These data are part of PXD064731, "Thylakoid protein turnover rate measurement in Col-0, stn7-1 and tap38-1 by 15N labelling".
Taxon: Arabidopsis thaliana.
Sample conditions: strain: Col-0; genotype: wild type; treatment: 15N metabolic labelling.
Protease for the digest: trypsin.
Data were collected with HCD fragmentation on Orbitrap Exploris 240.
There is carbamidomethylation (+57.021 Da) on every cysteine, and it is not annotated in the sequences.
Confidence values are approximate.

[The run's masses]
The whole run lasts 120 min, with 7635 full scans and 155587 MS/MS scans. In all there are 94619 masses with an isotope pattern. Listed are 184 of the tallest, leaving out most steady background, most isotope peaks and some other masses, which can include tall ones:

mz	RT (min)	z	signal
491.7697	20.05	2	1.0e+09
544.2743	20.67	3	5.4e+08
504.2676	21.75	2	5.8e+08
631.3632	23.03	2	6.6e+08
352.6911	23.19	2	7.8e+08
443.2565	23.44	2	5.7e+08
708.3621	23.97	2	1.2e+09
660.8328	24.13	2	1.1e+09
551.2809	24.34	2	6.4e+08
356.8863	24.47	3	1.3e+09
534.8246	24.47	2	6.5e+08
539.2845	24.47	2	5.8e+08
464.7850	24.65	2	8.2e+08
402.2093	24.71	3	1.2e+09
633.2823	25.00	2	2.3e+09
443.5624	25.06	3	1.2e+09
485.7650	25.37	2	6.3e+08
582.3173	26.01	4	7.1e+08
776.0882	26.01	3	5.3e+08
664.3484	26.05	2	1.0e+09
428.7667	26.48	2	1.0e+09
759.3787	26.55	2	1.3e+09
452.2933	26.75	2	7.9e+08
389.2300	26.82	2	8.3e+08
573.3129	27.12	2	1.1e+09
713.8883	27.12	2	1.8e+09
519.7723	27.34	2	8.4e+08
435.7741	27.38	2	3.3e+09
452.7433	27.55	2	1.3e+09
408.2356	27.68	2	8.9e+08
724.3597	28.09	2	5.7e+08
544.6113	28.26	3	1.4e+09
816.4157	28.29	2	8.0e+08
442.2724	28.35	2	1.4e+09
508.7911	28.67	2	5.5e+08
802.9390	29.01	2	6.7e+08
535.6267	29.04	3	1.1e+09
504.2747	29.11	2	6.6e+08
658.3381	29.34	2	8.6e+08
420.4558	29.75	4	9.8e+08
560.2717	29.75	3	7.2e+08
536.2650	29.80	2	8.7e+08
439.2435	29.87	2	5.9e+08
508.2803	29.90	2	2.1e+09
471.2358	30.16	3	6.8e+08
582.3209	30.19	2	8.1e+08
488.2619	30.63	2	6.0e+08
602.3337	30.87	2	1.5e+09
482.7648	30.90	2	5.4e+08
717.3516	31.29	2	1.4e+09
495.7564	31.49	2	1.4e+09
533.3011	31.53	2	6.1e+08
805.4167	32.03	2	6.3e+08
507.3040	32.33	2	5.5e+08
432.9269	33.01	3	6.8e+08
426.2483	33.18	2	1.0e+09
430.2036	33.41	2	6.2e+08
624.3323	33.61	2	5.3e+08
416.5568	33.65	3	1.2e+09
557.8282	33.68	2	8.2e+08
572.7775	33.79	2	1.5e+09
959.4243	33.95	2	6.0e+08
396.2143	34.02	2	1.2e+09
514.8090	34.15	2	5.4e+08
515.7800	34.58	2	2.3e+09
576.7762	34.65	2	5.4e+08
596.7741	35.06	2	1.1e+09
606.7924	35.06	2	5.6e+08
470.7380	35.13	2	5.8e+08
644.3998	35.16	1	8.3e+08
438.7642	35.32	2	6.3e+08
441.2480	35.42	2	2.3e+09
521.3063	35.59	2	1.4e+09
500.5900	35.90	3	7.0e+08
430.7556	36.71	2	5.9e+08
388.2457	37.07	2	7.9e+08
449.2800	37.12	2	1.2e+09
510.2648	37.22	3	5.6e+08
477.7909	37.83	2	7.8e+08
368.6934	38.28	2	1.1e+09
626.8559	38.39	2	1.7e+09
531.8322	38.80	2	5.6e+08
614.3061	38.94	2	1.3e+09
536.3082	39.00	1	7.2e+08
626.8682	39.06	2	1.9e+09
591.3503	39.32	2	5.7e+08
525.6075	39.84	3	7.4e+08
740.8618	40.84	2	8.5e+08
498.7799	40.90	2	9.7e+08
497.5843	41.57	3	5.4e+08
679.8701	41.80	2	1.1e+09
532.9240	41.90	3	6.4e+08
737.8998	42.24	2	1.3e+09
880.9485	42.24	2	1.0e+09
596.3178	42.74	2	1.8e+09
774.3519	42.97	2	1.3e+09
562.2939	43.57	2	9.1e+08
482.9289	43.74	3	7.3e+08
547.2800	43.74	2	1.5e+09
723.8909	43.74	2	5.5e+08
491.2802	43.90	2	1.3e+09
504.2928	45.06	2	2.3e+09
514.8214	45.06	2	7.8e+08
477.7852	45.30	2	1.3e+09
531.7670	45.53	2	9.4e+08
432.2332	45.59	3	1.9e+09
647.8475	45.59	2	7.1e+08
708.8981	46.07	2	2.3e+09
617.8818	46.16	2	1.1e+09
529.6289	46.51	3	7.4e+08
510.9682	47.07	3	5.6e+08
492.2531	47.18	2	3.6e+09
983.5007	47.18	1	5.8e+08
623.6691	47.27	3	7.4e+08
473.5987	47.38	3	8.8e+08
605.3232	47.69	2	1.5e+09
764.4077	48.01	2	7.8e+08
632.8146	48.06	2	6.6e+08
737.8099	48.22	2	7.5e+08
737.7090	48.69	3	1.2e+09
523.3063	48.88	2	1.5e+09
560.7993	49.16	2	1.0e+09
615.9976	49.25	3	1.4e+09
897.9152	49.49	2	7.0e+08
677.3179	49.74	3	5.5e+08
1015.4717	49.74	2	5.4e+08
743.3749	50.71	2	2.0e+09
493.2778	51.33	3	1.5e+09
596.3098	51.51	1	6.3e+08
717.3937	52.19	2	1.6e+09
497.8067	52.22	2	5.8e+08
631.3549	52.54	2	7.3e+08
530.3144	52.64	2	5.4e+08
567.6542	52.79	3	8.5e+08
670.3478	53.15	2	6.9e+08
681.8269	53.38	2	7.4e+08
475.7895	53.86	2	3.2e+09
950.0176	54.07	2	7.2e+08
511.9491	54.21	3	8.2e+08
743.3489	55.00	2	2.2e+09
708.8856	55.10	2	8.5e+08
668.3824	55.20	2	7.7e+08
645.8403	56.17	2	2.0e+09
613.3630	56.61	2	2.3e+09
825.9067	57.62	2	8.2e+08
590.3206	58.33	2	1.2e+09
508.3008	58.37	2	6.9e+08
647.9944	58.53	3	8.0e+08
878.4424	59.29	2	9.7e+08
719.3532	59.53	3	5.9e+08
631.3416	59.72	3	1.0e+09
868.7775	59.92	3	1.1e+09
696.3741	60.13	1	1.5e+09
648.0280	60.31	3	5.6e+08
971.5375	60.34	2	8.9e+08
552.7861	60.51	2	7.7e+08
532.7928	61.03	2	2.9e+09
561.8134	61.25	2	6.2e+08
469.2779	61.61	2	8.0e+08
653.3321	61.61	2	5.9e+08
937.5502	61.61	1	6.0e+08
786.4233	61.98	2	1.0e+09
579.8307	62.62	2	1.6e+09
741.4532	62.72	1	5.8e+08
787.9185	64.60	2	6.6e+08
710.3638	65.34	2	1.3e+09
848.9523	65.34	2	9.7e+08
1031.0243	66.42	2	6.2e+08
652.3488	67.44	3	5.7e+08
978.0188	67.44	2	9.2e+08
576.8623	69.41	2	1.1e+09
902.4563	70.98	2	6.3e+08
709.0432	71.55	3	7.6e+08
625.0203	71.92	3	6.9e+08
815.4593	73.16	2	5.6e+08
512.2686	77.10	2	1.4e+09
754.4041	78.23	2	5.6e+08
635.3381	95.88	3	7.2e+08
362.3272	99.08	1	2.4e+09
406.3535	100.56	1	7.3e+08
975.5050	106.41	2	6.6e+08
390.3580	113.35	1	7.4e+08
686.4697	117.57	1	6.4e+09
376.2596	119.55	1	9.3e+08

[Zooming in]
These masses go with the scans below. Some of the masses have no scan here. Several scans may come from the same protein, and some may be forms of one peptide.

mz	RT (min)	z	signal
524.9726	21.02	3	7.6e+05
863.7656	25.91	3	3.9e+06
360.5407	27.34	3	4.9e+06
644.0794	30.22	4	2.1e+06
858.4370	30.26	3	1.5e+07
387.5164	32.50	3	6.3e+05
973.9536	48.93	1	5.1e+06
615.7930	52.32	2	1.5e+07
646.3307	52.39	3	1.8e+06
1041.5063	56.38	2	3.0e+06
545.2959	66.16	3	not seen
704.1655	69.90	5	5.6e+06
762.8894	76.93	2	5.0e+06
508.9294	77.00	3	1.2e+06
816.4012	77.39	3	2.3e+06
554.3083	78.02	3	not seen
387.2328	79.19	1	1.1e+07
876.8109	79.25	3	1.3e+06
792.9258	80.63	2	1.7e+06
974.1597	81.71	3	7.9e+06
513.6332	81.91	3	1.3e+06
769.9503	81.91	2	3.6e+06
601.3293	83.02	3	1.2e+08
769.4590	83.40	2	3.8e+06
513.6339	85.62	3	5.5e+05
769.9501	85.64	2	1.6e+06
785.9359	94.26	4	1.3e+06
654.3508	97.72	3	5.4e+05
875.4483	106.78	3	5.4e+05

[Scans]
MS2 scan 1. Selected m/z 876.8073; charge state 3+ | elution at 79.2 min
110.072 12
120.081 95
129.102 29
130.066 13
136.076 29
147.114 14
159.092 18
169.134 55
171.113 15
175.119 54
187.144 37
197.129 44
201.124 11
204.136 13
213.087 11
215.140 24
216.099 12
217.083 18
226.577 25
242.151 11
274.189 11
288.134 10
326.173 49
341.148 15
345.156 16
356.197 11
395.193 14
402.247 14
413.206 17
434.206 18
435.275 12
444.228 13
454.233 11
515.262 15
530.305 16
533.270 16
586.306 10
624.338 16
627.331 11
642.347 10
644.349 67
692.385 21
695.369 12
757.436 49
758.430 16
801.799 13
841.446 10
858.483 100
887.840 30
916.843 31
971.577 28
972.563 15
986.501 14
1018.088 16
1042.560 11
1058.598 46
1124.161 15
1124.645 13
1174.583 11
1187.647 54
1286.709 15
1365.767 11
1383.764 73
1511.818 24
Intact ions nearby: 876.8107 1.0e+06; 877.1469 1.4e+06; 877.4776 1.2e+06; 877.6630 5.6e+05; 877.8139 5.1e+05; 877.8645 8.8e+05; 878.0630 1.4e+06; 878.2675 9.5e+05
Peptide call: GASFAVADATLLGAPVESLTLNQQVR
P(correct): 99%
Source protein: Inactive GDSL esterase/lipase-like protein 23 (GLL23, Q8W4H8)
Fragment matches: imm(F) 120.081, int(PV-28) 169.134, int(AV) 171.113, y1 175.119, int(TL-28) 187.144, int(PV) 197.129, int(SL) 201.124, int(TL) 215.140, b3 216.099, int(ES) 217.083, int(AVA) 242.151, y2 274.189, int(PVE) 326.173, b4-18 345.156, int(LNQ) 356.197, y3 402.247, int(PVES) 413.206, b5 434.206, b6-18 515.262, y4 530.305, b6 533.270, b7-18 586.306, y5-17 627.331, y5 644.349, y12^2+ 692.385, y6 757.436, y7-17 841.446, y7 858.483, y8 971.577, b11-18 986.501, y9 1058.598, y10 1187.647, y11 1286.709, y12-18 1365.767, y12 1383.764, y14 1511.818

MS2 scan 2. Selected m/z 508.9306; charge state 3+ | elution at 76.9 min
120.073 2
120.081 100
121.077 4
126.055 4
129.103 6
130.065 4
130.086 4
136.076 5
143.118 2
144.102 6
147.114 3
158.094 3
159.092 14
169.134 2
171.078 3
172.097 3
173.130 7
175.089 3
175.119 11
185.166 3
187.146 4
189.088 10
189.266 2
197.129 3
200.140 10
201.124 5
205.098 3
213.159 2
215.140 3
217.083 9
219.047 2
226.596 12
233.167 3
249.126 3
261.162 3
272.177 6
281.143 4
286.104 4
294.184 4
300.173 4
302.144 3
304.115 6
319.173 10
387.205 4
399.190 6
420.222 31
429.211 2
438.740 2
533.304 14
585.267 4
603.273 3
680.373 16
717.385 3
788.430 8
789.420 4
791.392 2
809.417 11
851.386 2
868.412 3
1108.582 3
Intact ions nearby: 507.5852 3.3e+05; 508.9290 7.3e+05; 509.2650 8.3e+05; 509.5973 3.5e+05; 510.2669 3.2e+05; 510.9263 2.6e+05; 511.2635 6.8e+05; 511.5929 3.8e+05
Peptide call: SESIWIEFITGSR
P(correct): 99%
Source protein: Photosystem I assembly protein Ycf4 (ycf4, P56788)
Fragment matches: imm(F) 120.081, y1-17 158.094, imm(W) 159.092, int(SI-28) 173.130, y1 175.119, int(IT-28) 187.146, a2 189.088, int(IT-18) 197.129, int(SI) 201.124, int(IT) 215.140, b2 217.083, int(FI-28) 233.167, int(FI) 261.162, int(IW-28) 272.177, b3-18 286.104, int(IW) 300.173, y3-17 302.144, b3 304.115, y3 319.173, int(SIW) 387.205, b4-18 399.190, y4 420.222, int(WIE) 429.211, y5 533.304, b5-18 585.267, b5 603.273, y6 680.373, y7 809.417, y9 1108.582

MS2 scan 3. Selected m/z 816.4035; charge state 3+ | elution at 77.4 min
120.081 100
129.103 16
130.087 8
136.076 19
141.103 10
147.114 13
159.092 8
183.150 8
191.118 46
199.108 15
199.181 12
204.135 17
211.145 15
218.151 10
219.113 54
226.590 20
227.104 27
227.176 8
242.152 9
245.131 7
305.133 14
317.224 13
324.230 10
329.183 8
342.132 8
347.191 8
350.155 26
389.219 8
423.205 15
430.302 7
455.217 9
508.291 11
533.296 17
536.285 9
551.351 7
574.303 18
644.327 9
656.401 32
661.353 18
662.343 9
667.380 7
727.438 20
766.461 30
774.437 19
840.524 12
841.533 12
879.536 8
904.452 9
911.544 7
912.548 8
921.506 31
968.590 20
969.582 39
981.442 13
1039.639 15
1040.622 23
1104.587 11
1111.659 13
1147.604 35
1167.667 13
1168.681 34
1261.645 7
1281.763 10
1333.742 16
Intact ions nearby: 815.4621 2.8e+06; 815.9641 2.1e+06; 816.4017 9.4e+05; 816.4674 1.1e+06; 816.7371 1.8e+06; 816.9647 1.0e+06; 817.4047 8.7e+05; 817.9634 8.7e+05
Peptide call: AFFGIFSGTEENPEFIQSVEAK
P(correct): 99%
Source protein: Rhodanese-like domain-containing protein 14, chloroplastic (At4g27700, Q94A65)
Fragment matches: imm(F) 120.081, y1-18 129.103, y1-17 130.087, y1 147.114, a2 191.118, y2 218.151, b2 219.113, y3-18 329.183, y3 347.191, int(FIQ) 389.219, b4 423.205, a5 508.291, y5 533.296, b5 536.285, y10^2+ 574.303, y6-17 644.327, y6 661.353, y7 774.437, y8 921.506, y10 1147.604, y11 1261.645

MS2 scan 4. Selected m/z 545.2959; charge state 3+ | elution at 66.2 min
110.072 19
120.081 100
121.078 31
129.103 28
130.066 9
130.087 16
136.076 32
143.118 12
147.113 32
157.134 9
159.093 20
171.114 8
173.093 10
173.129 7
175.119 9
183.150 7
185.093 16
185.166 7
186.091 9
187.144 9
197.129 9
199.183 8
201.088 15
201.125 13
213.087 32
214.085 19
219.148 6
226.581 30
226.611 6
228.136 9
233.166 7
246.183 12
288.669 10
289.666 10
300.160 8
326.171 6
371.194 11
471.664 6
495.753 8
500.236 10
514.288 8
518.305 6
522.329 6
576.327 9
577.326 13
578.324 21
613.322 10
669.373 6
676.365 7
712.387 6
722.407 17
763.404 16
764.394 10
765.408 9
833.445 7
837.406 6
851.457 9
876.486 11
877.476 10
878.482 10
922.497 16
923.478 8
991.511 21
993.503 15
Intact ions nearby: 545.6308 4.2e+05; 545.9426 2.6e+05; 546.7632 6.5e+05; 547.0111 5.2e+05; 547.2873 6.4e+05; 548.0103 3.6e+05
Peptide call: LEDALAVAEAEYLVK
P(correct): 99%
Source protein: protein SLOW GREEN 1, chloroplastic (SG1, Q9LS48)
Fragment matches: y1-18 129.103, y1-17 130.087, imm(Y) 136.076, y1 147.113, y2 246.183, y4 522.329, b6 613.322, b7 712.387, y6 722.407, b8-18 765.408, y7-18 833.445, y7 851.457, y8 922.497

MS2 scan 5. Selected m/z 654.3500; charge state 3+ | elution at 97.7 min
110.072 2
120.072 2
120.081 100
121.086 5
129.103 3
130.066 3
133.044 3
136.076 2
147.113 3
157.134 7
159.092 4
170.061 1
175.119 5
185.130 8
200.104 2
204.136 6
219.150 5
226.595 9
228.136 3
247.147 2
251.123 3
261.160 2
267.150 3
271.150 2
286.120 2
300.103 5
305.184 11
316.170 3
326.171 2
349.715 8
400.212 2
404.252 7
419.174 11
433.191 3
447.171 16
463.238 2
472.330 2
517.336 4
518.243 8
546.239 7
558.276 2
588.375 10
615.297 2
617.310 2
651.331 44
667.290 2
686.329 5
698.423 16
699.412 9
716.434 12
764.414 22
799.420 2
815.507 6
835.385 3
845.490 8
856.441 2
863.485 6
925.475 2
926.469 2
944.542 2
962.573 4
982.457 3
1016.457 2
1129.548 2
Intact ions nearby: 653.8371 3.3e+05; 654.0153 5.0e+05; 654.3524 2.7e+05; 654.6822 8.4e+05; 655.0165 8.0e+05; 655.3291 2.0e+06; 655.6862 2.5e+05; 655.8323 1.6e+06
Peptide call: FLMARLLGEMGRPENAR
P(correct): 55%
Source protein: protein SLOW GREEN 1, chloroplastic (SG1, Q9LS48), if the peptide is right
Fragment matches: imm(F) 120.081, imm(F) 13C 121.086, y1 175.119, b2 261.160, int(LMA) 316.170, y7^2+ 400.212, b4 463.238, y7 799.420

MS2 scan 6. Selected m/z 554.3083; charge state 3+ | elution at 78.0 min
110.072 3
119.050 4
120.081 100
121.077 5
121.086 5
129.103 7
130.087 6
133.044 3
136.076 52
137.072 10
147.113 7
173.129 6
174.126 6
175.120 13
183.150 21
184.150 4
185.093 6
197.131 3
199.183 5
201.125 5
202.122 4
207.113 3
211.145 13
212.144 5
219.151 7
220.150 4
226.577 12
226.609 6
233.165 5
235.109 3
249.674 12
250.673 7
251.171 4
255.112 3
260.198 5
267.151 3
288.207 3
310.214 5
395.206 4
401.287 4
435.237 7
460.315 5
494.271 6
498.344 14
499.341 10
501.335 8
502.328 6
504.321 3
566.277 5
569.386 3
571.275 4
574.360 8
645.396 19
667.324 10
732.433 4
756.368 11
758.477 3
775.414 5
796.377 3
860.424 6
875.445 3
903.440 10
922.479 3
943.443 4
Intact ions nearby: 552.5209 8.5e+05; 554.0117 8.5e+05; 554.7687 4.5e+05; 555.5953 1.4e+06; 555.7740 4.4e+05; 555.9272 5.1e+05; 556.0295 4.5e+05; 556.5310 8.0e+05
Peptide call: SGLHVFDFLANSILK
P(correct): 99%
Source protein: Conserved oligomeric Golgi complex subunit 2 (AT9943_LOCUS16582, A0A7G2F0N3)
Fragment matches: imm(H) 110.072, imm(F) 120.081, imm(F) 13C 121.086, y1-18 129.103, y1-17 130.087, y1 147.113, y2 260.198, b4 395.206, y4 460.315, b5 494.271, y5 574.360, y6 645.396, b7 756.368, y7 758.477, a8 875.445, b8 903.440

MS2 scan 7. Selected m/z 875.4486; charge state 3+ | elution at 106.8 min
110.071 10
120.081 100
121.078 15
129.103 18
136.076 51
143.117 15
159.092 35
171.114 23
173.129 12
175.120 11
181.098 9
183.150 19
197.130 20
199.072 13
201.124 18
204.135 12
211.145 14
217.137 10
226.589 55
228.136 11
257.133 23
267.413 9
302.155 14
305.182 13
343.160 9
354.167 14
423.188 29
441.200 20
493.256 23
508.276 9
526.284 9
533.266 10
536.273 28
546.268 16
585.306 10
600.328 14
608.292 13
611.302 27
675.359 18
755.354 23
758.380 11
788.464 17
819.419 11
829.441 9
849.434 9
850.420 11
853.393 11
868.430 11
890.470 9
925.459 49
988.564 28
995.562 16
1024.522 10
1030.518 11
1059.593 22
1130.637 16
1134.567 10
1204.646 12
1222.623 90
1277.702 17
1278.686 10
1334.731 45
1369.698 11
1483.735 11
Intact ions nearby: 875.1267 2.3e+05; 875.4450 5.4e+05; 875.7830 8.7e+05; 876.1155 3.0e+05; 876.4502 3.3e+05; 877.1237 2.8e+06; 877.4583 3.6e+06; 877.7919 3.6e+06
Peptide call: [-17.0265]-QLESIGFVGVQNFPTVGLFDGNFR
P(correct): 99%
Source protein: AT5G66420 protein (At5g66420, Q9FJZ7)
Fragment matches: imm(F) 120.081, y1 175.120, a2 197.130, b3 354.167, b4-18 423.188, b4 441.200, y4 493.256, b5-18 536.273, b6 611.302, y6 755.354, b7 758.380, y7-18 850.420, y7 868.430, y8 925.459, y9 1024.522, y11 1222.623, y12 1369.698, y13 1483.735

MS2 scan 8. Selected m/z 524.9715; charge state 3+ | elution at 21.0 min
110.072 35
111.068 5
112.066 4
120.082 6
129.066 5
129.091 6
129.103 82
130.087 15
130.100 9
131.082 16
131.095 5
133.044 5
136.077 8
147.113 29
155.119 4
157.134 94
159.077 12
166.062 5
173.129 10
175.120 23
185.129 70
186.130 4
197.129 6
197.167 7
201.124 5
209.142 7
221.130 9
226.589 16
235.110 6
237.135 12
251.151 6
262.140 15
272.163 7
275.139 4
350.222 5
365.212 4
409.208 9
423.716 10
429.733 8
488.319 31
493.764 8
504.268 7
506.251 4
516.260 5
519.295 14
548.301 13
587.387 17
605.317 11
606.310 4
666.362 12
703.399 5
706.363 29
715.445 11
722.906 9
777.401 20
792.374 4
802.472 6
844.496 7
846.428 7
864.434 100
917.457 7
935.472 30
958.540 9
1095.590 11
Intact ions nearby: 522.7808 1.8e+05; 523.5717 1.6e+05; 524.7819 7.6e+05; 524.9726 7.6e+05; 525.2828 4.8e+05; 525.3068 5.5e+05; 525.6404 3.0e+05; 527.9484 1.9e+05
Peptide call: KIHVHNEQVSLIR
P(correct): 99%
Source protein: AT5G66420 protein (At5g66420, Q9FJZ7)
Fragment matches: imm(H) 110.072, y1 175.120, int(IHV) 350.222, b6^2+ 365.212, b7^2+ 429.733, y4 488.319, b8^2+ 493.764, prec-17^3+ 519.295, y9^2+ 548.301, y5 587.387, y11^2+ 666.362, y6 715.445, y12^2+ 722.906, y7 844.496, y8 958.540, y9 1095.590
Further peaks fit a co-eluting peptide: LASATTDLEK (2+), giving y1 147.113, b2 185.129, b3 272.163, y4 504.268, y5 605.317, y6 706.363, y7 777.401, y8 864.434, y9 935.472

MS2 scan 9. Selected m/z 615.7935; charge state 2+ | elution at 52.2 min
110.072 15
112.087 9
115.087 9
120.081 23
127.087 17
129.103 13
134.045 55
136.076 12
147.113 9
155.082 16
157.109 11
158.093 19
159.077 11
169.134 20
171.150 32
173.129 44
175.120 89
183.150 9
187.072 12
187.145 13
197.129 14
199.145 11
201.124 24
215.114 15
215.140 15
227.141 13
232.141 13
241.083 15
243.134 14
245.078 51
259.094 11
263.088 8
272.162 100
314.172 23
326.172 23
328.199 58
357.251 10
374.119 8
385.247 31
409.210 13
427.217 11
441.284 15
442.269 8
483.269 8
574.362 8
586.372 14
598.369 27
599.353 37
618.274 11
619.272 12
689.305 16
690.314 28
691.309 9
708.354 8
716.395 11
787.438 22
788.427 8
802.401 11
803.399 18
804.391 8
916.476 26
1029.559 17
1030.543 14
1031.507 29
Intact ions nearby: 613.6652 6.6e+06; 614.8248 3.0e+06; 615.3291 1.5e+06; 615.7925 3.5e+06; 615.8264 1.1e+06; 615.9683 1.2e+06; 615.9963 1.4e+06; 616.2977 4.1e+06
Peptide call: EGLPVETIEED
P(correct): 90%
Source protein: Rhodanese-like domain-containing protein 14, chloroplastic (At4g27700, Q94A65)
Fragment matches: y1 134.045, a2 159.077, b2 187.072, y2-18 245.078, y2 263.088, a3 272.162, y3-18 374.119, b7-18 708.354

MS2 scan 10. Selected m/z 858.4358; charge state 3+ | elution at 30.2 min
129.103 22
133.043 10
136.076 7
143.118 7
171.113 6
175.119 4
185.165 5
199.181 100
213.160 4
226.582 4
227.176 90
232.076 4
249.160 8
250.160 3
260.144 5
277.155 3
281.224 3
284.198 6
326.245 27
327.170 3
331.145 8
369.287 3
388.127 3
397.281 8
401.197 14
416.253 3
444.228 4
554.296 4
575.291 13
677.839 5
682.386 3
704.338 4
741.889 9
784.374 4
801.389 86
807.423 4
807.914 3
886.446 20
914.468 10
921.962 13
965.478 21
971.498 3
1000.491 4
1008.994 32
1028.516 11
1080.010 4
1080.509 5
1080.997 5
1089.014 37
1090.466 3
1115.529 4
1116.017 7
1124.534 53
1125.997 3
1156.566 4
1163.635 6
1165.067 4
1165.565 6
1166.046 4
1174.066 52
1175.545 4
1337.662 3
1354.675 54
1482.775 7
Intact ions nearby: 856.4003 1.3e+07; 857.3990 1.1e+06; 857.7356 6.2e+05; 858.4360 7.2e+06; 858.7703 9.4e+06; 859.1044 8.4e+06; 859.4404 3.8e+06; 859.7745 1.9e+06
Peptide call: IIVACSSAGTMKPTQNLPEGQQSR
P(correct): 99%
Source protein: Rhodanese-like domain-containing protein 14, chloroplastic (At4g27700, Q94A65)
Fragment matches: imm(C(cam)) 133.043, int(VA-28) 143.118, int(VA) 171.113, y1 175.119, int(IV-28) 185.165, a2 199.181, int(IV) 213.160, b2 227.176, int(AC) 232.076, int(MK) 260.144, int(IVA) 284.198, b3 326.245, int(PTQ) 327.170, int(VAC) 331.145, a4 369.287, b4 397.281, y7^2+ 401.197, int(IVAC) 444.228, int(PTQNL) 554.296, y5 575.291, y12^2+ 677.839, y6 704.338, y13^2+ 741.889, y7 801.389, y16^2+ 886.446, y8 914.468, y17^2+ 921.962, y18^2+ 965.478, y19-17^2+ 1000.491, y19^2+ 1008.994, y9 1028.516, y20-18^2+ 1080.010, y20-17^2+ 1080.509, y20^2+ 1089.014, y21-18^2+ 1115.529, y21-17^2+ 1116.017, y21^2+ 1124.534, y10 1156.566, y22-18^2+ 1165.067, y22-18^2+ 13C 1165.565, y22^2+ 1174.066, y12-17 1337.662, y12 1354.675, y13 1482.775

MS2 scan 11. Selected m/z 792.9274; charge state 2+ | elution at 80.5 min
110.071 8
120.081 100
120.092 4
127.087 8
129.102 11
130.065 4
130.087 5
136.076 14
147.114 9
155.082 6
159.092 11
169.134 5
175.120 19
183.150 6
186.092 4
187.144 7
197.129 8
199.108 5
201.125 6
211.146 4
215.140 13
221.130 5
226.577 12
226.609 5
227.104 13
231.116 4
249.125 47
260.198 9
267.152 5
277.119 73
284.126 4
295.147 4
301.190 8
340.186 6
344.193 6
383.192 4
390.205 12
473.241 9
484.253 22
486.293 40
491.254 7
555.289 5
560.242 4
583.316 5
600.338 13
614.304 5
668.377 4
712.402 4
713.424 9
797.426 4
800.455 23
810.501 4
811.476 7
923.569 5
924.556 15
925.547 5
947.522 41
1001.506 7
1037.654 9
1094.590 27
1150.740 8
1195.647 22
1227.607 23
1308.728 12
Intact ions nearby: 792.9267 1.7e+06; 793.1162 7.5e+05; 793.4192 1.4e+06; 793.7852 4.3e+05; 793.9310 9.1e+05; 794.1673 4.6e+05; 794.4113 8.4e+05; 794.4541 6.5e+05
Peptide call: FELTFFSLNPELK
P(correct): 99%
Source protein: Conserved oligomeric Golgi complex subunit 2 (AT9943_LOCUS16582, A0A7G2F0N3)
Fragment matches: imm(F) 120.081, y1-18 129.102, y1-17 130.087, y1 147.114, int(LT-28) 187.144, int(LT-18) 197.129, int(PE-28) 199.108, int(SL) 201.125, int(LT) 215.140, int(PE) 227.104, a2 249.125, y2 260.198, int(FF-28) 267.152, b2 277.119, int(FF) 295.147, int(PEL) 340.186, b3 390.205, b4-18 473.241, y4 486.293, b4 491.254, y5-17 583.316, y5 600.338, y6 713.424, y7 800.455, y8 947.522, y9 1094.590, y10 1195.647, y11 1308.728

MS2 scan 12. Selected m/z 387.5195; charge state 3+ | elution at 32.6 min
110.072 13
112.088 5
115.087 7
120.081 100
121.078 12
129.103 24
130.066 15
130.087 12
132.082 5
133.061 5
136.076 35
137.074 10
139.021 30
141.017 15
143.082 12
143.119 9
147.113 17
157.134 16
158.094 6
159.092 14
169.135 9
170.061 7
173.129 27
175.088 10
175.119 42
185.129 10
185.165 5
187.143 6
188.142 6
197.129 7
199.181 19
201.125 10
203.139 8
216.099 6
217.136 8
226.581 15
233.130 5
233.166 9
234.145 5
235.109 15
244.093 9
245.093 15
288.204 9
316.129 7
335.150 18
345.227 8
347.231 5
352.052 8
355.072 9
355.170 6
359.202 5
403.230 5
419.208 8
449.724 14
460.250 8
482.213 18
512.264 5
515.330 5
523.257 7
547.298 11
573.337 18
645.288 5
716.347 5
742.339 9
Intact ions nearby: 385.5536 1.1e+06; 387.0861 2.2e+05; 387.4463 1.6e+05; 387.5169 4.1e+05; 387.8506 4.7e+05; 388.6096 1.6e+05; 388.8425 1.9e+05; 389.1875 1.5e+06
Peptide call: DFRPYFCR
P(correct): 99%
Source protein: protein SLOW GREEN 1, chloroplastic (SG1, Q9LS48)
Fragment matches: imm(R-17) 112.088, imm(F) 120.081, imm(Y) 136.076, y1-17 158.094, y1 175.119, a2 235.109, b2-18 245.093, y2 335.150, b3 419.208, y6^2+ 449.724, y3 482.213, y7^2+ 523.257, y4 645.288, y5 742.339

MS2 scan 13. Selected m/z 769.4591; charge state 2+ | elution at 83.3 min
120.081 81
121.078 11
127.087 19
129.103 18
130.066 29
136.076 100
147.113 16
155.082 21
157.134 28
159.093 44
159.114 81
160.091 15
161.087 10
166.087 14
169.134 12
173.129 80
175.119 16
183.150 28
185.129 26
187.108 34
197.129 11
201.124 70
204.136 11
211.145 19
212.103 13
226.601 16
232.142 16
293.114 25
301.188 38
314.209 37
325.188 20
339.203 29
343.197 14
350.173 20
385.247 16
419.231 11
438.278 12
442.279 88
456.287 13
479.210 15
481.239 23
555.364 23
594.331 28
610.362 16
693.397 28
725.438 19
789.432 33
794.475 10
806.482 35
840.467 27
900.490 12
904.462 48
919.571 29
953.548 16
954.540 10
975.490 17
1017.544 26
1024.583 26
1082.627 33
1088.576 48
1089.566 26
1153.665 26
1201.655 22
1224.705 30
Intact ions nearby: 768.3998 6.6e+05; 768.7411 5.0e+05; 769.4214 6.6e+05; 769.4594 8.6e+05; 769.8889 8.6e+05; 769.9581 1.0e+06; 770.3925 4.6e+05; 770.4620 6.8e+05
Peptide call: SLIAAYLLVLNGYK
P(correct): 98%
Source protein: Rhodanese-like domain-containing protein 14, chloroplastic (At4g27700, Q94A65)
Fragment matches: y1-18 129.103, imm(Y) 136.076, y1 147.113, a2 173.129, b2 201.124, b3 314.209, y3-17 350.173, b4 385.247, int(IAAY) 419.231, b5-18 438.278, b5 456.287, y4 481.239, y5 594.331, y6 693.397, y7 806.482, y8 919.571, y9 1082.627, y10 1153.665, y11 1224.705

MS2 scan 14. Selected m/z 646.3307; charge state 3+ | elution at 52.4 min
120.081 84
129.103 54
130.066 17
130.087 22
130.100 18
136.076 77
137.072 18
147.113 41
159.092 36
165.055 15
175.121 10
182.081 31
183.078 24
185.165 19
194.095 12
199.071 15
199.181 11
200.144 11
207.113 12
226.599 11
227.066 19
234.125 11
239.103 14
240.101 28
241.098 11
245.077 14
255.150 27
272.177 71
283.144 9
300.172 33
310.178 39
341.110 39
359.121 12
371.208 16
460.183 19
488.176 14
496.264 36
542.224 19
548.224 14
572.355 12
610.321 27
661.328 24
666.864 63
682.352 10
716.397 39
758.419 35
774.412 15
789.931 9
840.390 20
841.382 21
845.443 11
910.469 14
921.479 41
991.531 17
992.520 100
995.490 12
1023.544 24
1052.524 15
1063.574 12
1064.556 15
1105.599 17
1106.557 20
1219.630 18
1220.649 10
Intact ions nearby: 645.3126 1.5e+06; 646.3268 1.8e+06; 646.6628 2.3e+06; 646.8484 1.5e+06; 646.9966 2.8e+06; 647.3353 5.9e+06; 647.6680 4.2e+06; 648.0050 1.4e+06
Peptide call: EN[+0.9840]NFVILDVRPEAEYK
P(correct): 95%
Source protein: Rhodanese-like domain-containing protein 14, chloroplastic (At4g27700, Q94A65)
Fragment matches: imm(F) 120.081, y1-18 129.103, y1-17 130.087, imm(Y) 136.076, y1 147.113, b2-18 227.066, b2 245.077, y2 310.178, b3-18 341.110, b3 359.121, b4-18 488.176, y8^2+ 496.264, y10^2+ 610.321, y11^2+ 666.864, y12^2+ 716.397, y13^2+ 789.931, y8 991.531, y9 1106.557, y10 1219.630

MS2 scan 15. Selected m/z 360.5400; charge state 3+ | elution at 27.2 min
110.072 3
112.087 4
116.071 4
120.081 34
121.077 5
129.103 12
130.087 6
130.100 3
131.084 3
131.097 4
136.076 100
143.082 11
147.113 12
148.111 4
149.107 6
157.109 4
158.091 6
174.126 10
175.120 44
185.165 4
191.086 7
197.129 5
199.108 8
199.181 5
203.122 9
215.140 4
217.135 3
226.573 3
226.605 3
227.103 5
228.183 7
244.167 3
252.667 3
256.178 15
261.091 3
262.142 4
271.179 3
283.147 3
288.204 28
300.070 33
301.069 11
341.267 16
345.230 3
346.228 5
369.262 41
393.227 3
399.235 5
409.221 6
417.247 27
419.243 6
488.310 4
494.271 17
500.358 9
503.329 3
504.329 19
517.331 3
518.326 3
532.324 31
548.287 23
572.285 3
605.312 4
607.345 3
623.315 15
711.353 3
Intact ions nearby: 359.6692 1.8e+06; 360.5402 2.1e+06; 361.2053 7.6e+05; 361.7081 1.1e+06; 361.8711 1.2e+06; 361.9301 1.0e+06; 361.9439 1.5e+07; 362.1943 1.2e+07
Peptide call: RVLYMEIR
P(correct): 99%
Source protein: Photosystem I assembly protein Ycf4 (ycf4, P56788)
Fragment matches: imm(R-17) 112.087, b2-17^2+ 120.081, imm(Y) 136.076, y1-18 157.109, y1-17 158.091, y1 175.120, a2 228.183, b2 256.178, int(ME) 261.091, y2-17 271.179, y2 288.204, a3 341.267, b3 369.262, y3-18 399.235, y3 417.247, a4 504.329, b4 532.324, y4 548.287, y5 711.353

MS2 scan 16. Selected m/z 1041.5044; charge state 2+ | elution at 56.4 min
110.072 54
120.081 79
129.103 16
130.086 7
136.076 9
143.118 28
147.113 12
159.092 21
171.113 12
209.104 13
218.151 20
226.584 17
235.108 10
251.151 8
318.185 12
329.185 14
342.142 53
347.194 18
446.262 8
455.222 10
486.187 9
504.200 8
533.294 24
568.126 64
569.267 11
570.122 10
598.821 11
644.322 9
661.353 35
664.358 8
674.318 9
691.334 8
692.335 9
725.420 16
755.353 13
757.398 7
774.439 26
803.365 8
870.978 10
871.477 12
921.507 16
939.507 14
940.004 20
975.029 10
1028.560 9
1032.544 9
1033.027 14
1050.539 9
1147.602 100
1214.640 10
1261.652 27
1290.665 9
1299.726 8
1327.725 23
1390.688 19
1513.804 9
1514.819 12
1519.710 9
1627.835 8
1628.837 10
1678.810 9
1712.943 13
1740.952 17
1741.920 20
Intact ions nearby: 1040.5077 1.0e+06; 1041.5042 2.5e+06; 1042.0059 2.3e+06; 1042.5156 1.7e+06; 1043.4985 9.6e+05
Relative to scan 3, the neutral mass is about 365.19 Da lighter. Recurring here: scan 3's y2, y3, y5, y6, y7, y8, y10 and y11.
Peptide call: GIFSGTEENPEFIQSVEAK
P(correct): 99%
Source protein: Rhodanese-like domain-containing protein 14, chloroplastic (At4g27700, Q94A65)
Fragment matches: imm(F) 120.081, y1-18 129.103, y1-17 130.086, a2 143.118, y1 147.113, b2 171.113, y2 218.151, int(FS) 235.108, b3 318.185, y3-18 329.185, y3 347.194, y4 446.262, y5 533.294, y6-17 644.322, y6 661.353, b7-18 674.318, b7 692.335, y7 774.439, b8-18 803.365, y8 921.507, y9-18 1032.544, y9 1050.539, y10 1147.602, y11 1261.652, y12 1390.688

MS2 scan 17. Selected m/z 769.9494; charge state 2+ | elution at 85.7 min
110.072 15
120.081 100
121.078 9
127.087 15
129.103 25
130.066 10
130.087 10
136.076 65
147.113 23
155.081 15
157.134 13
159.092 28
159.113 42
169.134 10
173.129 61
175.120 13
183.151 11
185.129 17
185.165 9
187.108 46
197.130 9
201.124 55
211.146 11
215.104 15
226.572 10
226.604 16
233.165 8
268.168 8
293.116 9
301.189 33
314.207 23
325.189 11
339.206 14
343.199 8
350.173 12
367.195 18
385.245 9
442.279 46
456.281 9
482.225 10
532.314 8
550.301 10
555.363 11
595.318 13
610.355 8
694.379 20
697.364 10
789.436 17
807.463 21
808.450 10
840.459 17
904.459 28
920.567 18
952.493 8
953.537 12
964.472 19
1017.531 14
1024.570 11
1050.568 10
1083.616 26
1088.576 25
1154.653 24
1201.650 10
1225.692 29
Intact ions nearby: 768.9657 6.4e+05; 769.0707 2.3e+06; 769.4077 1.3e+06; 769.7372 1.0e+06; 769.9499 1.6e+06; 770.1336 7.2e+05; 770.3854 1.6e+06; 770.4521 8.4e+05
Compared with scan 13, this peptide measures about 0.98 Da heavier. Recurring here: scan 13's b2, b3, b4, b5 and y1. Shifted by that mass: scan 13's y4 to 482.225, y5 to 595.318, y6 to 694.379, y7 to 807.463, y9 to 1083.616.
Peptide call: SLIAAYLLVLN[+0.9840]GYK
P(correct): 99%
Source protein: Rhodanese-like domain-containing protein 14, chloroplastic (At4g27700, Q94A65)
Fragment matches: y1-18 129.103, y1-17 130.087, imm(Y) 136.076, y1 147.113, a2 173.129, b2 201.124, b3 314.207, y3-17 350.173, y3 367.195, b4 385.245, b5 456.281, y4 482.225, y5 595.318, y6 694.379, y7 807.463, y9 1083.616, y10 1154.653, y11 1225.692

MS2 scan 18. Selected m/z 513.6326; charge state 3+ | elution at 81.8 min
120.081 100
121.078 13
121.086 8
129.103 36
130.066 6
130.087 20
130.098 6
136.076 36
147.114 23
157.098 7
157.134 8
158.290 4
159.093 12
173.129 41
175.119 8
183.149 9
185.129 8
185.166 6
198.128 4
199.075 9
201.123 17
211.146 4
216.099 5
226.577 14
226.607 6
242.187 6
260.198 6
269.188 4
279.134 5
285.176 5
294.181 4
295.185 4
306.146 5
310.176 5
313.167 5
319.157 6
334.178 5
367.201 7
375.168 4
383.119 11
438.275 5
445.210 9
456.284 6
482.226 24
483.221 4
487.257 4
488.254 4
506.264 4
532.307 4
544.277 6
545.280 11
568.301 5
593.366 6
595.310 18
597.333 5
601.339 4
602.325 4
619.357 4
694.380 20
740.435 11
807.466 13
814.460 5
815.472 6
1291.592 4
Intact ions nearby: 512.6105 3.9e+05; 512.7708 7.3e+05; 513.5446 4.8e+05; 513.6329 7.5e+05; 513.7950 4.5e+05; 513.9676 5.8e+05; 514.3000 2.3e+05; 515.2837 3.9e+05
The same neutral mass as scan 17, at another charge, but 4 min earlier. Recurring here: scan 17's b2, b5, y1, y3, y4, y5, y6 and y7.
Peptide call: SLIAAYLLVLN[+0.9840]GYK
P(correct): 99%
Source protein: Rhodanese-like domain-containing protein 14, chloroplastic (At4g27700, Q94A65)
Fragment matches: y1-18 129.103, y1-17 130.087, imm(Y) 136.076, y1 147.114, a2 173.129, b2 201.123, int(AAY) 306.146, y2 310.176, y3 367.201, b5-18 438.275, b5 456.284, y4 482.226, y5 595.310, b6-18 601.339, y6 694.380, y7 807.466

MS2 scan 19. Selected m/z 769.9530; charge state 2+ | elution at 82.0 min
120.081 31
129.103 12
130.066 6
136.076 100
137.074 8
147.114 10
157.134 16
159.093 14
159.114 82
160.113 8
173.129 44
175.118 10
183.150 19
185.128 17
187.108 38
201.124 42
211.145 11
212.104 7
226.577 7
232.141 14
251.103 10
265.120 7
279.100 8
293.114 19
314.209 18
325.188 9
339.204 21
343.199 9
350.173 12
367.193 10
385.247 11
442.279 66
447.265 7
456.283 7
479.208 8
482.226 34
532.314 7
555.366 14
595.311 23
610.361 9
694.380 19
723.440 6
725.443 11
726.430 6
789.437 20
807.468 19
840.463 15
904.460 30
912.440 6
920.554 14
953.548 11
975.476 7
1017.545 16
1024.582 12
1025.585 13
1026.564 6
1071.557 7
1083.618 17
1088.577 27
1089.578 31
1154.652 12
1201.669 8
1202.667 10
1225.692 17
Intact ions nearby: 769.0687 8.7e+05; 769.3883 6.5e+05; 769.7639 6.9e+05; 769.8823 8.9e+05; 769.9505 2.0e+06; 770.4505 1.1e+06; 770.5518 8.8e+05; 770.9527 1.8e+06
The same precursor as scan 17, but 4 min earlier. Shared peaks include scan 17's y1, y4, y5, y6, y7, y9, y10 and y11.
Peptide call: SLIAAYLLVLN[+0.9840]GYK
P(correct): 98%
Source protein: Rhodanese-like domain-containing protein 14, chloroplastic (At4g27700, Q94A65)
Fragment matches: y1-18 129.103, imm(Y) 136.076, y1 147.114, a2 173.129, b2 201.124, b3 314.209, y3-17 350.173, b4 385.247, b5 456.283, y4 482.226, y5 595.311, y6 694.380, y13^2+ 726.430, y7 807.468, y8 920.554, y9 1083.618, y10 1154.652, y11 1225.692

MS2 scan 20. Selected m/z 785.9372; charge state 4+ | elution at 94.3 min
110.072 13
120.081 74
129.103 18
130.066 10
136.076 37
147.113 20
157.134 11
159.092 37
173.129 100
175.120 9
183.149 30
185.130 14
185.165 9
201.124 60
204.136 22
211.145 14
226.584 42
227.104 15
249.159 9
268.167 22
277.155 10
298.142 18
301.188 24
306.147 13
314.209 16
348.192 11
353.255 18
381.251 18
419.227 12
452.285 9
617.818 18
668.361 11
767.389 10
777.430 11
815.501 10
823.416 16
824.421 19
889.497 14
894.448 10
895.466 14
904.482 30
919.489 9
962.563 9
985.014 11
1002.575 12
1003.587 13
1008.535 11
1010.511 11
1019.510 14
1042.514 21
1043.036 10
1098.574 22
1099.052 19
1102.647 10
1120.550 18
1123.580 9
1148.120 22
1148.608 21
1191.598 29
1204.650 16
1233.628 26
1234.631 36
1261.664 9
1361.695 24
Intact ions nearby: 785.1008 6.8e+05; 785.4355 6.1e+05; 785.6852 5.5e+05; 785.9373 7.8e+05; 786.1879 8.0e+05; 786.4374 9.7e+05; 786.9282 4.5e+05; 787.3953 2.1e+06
Peptide call: SLIAAYLLVLNGYKNVFHLEGGIYTWGK at M+1
P(correct): 70%
Next best: SLIAAYLLVLN[+0.9840]GYKNVFHLEGGIYTWGK (20%)
Source protein: Rhodanese-like domain-containing protein 14, chloroplastic (At4g27700, Q94A65)
Fragment matches (best match): imm(H) 110.072, imm(F) 120.081, y1-18 129.103, imm(Y) 136.076, y1 147.113, imm(W) 159.092, a2 173.129, b2 201.124, y2 204.136, int(AAY) 306.147, b3 314.209, int(AYL) 348.192, y7 824.421, y23^3+ 895.466, y17^2+ 985.014, y9 1010.511, y19^2+ 1098.574, y10 1123.580, y20^2+ 1148.120, y21^2+ 1204.650

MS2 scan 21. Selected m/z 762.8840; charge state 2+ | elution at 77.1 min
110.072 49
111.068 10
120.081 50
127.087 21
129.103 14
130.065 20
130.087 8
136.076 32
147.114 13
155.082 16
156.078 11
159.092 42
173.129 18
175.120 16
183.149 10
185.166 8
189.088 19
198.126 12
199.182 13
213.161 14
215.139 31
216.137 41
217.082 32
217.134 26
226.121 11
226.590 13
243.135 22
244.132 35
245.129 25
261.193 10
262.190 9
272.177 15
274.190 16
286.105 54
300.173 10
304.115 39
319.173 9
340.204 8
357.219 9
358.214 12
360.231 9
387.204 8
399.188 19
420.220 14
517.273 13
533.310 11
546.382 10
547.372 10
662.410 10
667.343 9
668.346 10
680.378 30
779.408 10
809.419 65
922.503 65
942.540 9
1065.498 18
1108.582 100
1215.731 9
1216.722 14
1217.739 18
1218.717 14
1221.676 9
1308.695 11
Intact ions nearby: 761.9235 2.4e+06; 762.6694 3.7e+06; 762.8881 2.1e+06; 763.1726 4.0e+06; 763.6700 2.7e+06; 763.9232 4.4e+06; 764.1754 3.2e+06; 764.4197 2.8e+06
Same neutral mass as scan 2, at another charge and at about the same time. Shared peaks include scan 2's b3, y1, y3, y4, y5, y6, y7 and y9.
Peptide call: SESIWIEFITGSR
P(correct): 90%
Source protein: Photosystem I assembly protein Ycf4 (ycf4, P56788)
Fragment matches: imm(F) 120.081, imm(W) 159.092, y1 175.120, a2 189.088, int(IT) 215.139, b2 217.082, int(IE) 243.135, y2-17 245.129, int(IW-28) 272.177, b3-18 286.105, int(IW) 300.173, b3 304.115, y3 319.173, int(SIW) 387.204, b4-18 399.188, y4 420.220, y5 533.310, y6 680.378, y7 809.419, y8 922.503, y9 1108.582, y10 1221.676, y11 1308.695

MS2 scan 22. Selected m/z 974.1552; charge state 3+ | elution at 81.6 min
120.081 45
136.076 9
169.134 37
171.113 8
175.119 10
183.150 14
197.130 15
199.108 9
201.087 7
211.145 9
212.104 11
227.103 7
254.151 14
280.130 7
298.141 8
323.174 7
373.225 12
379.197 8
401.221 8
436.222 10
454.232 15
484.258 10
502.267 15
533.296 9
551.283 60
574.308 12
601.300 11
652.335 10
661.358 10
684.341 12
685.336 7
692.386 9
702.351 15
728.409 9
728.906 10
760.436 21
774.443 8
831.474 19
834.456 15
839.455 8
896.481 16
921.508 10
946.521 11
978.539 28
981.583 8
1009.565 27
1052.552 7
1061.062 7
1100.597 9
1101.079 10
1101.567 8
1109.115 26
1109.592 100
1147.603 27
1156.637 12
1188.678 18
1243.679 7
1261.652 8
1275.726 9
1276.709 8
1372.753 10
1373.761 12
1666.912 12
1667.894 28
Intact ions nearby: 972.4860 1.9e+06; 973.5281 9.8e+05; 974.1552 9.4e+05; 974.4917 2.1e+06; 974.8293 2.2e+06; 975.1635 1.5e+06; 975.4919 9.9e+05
Relative to scan 3, this peptide measures about 473.26 Da heavier. The peaks in common include scan 3's y5, y6, y7, y8, y10, y10^2+ and y11.
Peptide call: RLGFAFFGIFSGTEENPEFIQSVEAK
P(correct): 90%
Source protein: Rhodanese-like domain-containing protein 14, chloroplastic (At4g27700, Q94A65)
Fragment matches: imm(F) 120.081, y5 533.296, y10^2+ 574.308, y6 661.358, b6 692.386, int(PEFIQS) 702.351, y7 774.443, b7 839.455, b8 896.481, y8 921.508, b9 1009.565, y10 1147.603, b10 1156.637, b11 1243.679, y11 1261.652

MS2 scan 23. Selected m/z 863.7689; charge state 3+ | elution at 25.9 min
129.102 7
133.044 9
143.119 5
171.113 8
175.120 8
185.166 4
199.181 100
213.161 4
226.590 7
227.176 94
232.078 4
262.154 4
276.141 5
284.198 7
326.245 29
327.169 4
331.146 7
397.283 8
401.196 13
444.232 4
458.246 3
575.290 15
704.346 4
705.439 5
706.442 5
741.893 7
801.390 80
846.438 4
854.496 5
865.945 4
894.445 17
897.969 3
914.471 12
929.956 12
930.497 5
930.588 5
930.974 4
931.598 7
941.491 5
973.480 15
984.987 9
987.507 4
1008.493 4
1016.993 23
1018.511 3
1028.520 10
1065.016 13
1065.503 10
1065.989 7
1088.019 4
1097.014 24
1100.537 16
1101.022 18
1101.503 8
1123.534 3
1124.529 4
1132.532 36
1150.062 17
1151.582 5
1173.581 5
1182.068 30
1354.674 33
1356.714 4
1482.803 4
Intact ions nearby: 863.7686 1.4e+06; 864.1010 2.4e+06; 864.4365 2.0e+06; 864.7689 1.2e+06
Relative to scan 10, this peptide measures about 16.00 Da heavier. The peaks in common include scan 10's y5, y6, y7, y7^2+, y8, y9, y12 and y13^2+. Shifted by that mass, divided by the ion's charge: that scan's y16^2+ to 894.445, y17^2+ to 929.956, y18^2+ to 973.480, y19^2+ to 1016.993, y20^2+ to 1097.014.
Peptide call: IIVACSSAGTM[+15.9949]KPTQNLPEGQQSR
P(correct): 99%
Source protein: Rhodanese-like domain-containing protein 14, chloroplastic (At4g27700, Q94A65)
Fragment matches: imm(C(cam)) 133.044, int(VA-28) 143.119, int(VA) 171.113, y1 175.120, int(IV-28) 185.166, a2 199.181, int(IV) 213.161, b2 227.176, int(AC) 232.078, y2 262.154, int(M[+15.9949]K) 276.141, int(IVA) 284.198, b3 326.245, int(PTQ) 327.169, int(VAC) 331.146, b4 397.283, y7^2+ 401.196, int(IVAC) 444.232, y5 575.290, y6 704.346, y13^2+ 741.893, y7 801.390, y15^2+ 865.945, y16^2+ 894.445, y17-64^2+ 897.969, y8 914.471, y17^2+ 929.956, y18^2+ 973.480, y19-17^2+ 1008.493, y19^2+ 1016.993, y9 1028.520, y20-64^2+ 1065.016, y20-18^2+ 1088.019, y20^2+ 1097.014, b21^2+ 1100.537, y21-18^2+ 1123.534, y21^2+ 1132.532, y22-64^2+ 1150.062, y22^2+ 1182.068, y12 1354.674

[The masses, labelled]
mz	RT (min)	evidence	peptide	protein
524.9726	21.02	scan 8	KIHVHNEQVSLIR	AT5G66420 protein (Q9FJZ7)
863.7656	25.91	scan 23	IIVACSSAGTM[+15.9949]KPTQNLPEGQQSR	At4g27700
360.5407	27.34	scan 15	RVLYMEIR	ycf4
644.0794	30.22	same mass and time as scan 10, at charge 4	IIVACSSAGTMKPTQNLPEGQQSR	At4g27700
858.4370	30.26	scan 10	IIVACSSAGTMKPTQNLPEGQQSR	At4g27700
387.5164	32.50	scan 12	DFRPYFCR	SG1
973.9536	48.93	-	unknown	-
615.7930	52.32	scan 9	EGLPVETIEED	At4g27700
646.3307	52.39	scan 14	EN[+0.9840]NFVILDVRPEAEYK	At4g27700
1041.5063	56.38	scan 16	GIFSGTEENPEFIQSVEAK	At4g27700
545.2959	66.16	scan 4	LEDALAVAEAEYLVK	SG1
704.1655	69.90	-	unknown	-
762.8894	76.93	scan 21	SESIWIEFITGSR	ycf4
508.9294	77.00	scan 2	SESIWIEFITGSR	ycf4
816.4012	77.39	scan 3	AFFGIFSGTEENPEFIQSVEAK	At4g27700
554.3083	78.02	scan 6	SGLHVFDFLANSILK	Conserved oligomeric Golgi complex subunit 2 (A0A7G2F0N3)
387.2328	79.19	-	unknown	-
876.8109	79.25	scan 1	GASFAVADATLLGAPVESLTLNQQVR	GLL23
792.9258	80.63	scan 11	FELTFFSLNPELK	Conserved oligomeric Golgi complex subunit 2 (A0A7G2F0N3)
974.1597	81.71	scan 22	RLGFAFFGIFSGTEENPEFIQSVEAK	At4g27700
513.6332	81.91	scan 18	SLIAAYLLVLN[+0.9840]GYK	At4g27700
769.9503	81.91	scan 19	SLIAAYLLVLN[+0.9840]GYK	At4g27700
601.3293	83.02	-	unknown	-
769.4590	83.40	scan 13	SLIAAYLLVLNGYK	At4g27700
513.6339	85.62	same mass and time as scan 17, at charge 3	SLIAAYLLVLN[+0.9840]GYK	At4g27700
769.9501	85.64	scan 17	SLIAAYLLVLN[+0.9840]GYK	At4g27700
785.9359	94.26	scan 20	SLIAAYLLVLNGYKNVFHLEGGIYTWGK at M+1 (uncertain)	At4g27700
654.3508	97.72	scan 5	FLMARLLGEMGRPENAR (uncertain)	SG1, if the peptide is right
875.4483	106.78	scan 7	[-17.0265]-QLESIGFVGVQNFPTVGLFDGNFR	AT5G66420 protein (Q9FJZ7)

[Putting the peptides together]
- Scans 2, 15 and 21: 2 peptides of Photosystem I assembly protein Ycf4 (ycf4, P56788). These scans cover residues 5-17 and 140-147 of its 184 residues.
- Scans 3, 9, 10, 13, 14, 16, 17, 18, 19, 20, 22 and 23: 8 peptides of Rhodanese-like domain-containing protein 14, chloroplastic (At4g27700, Q94A65). These scans cover residues 88-103, 130-155 and 162-224 of its 224 residues.
- Scans 4 and 12: 2 peptides of protein SLOW GREEN 1, chloroplastic (SG1, Q9LS48). These scans cover residues 209-223 and 259-266 of its 316 residues. Scan 5 may belong here too.
- Scans 6 and 11: 2 peptides of Conserved oligomeric Golgi complex subunit 2 (AT9943_LOCUS16582, A0A7G2F0N3). These scans cover residues 340-354 and 952-964 of its 1224 residues.
- Scans 7 and 8: 2 peptides of AT5G66420 protein (At5g66420, Q9FJZ7). These scans cover residues 326-338 and 585-608 of its 754 residues.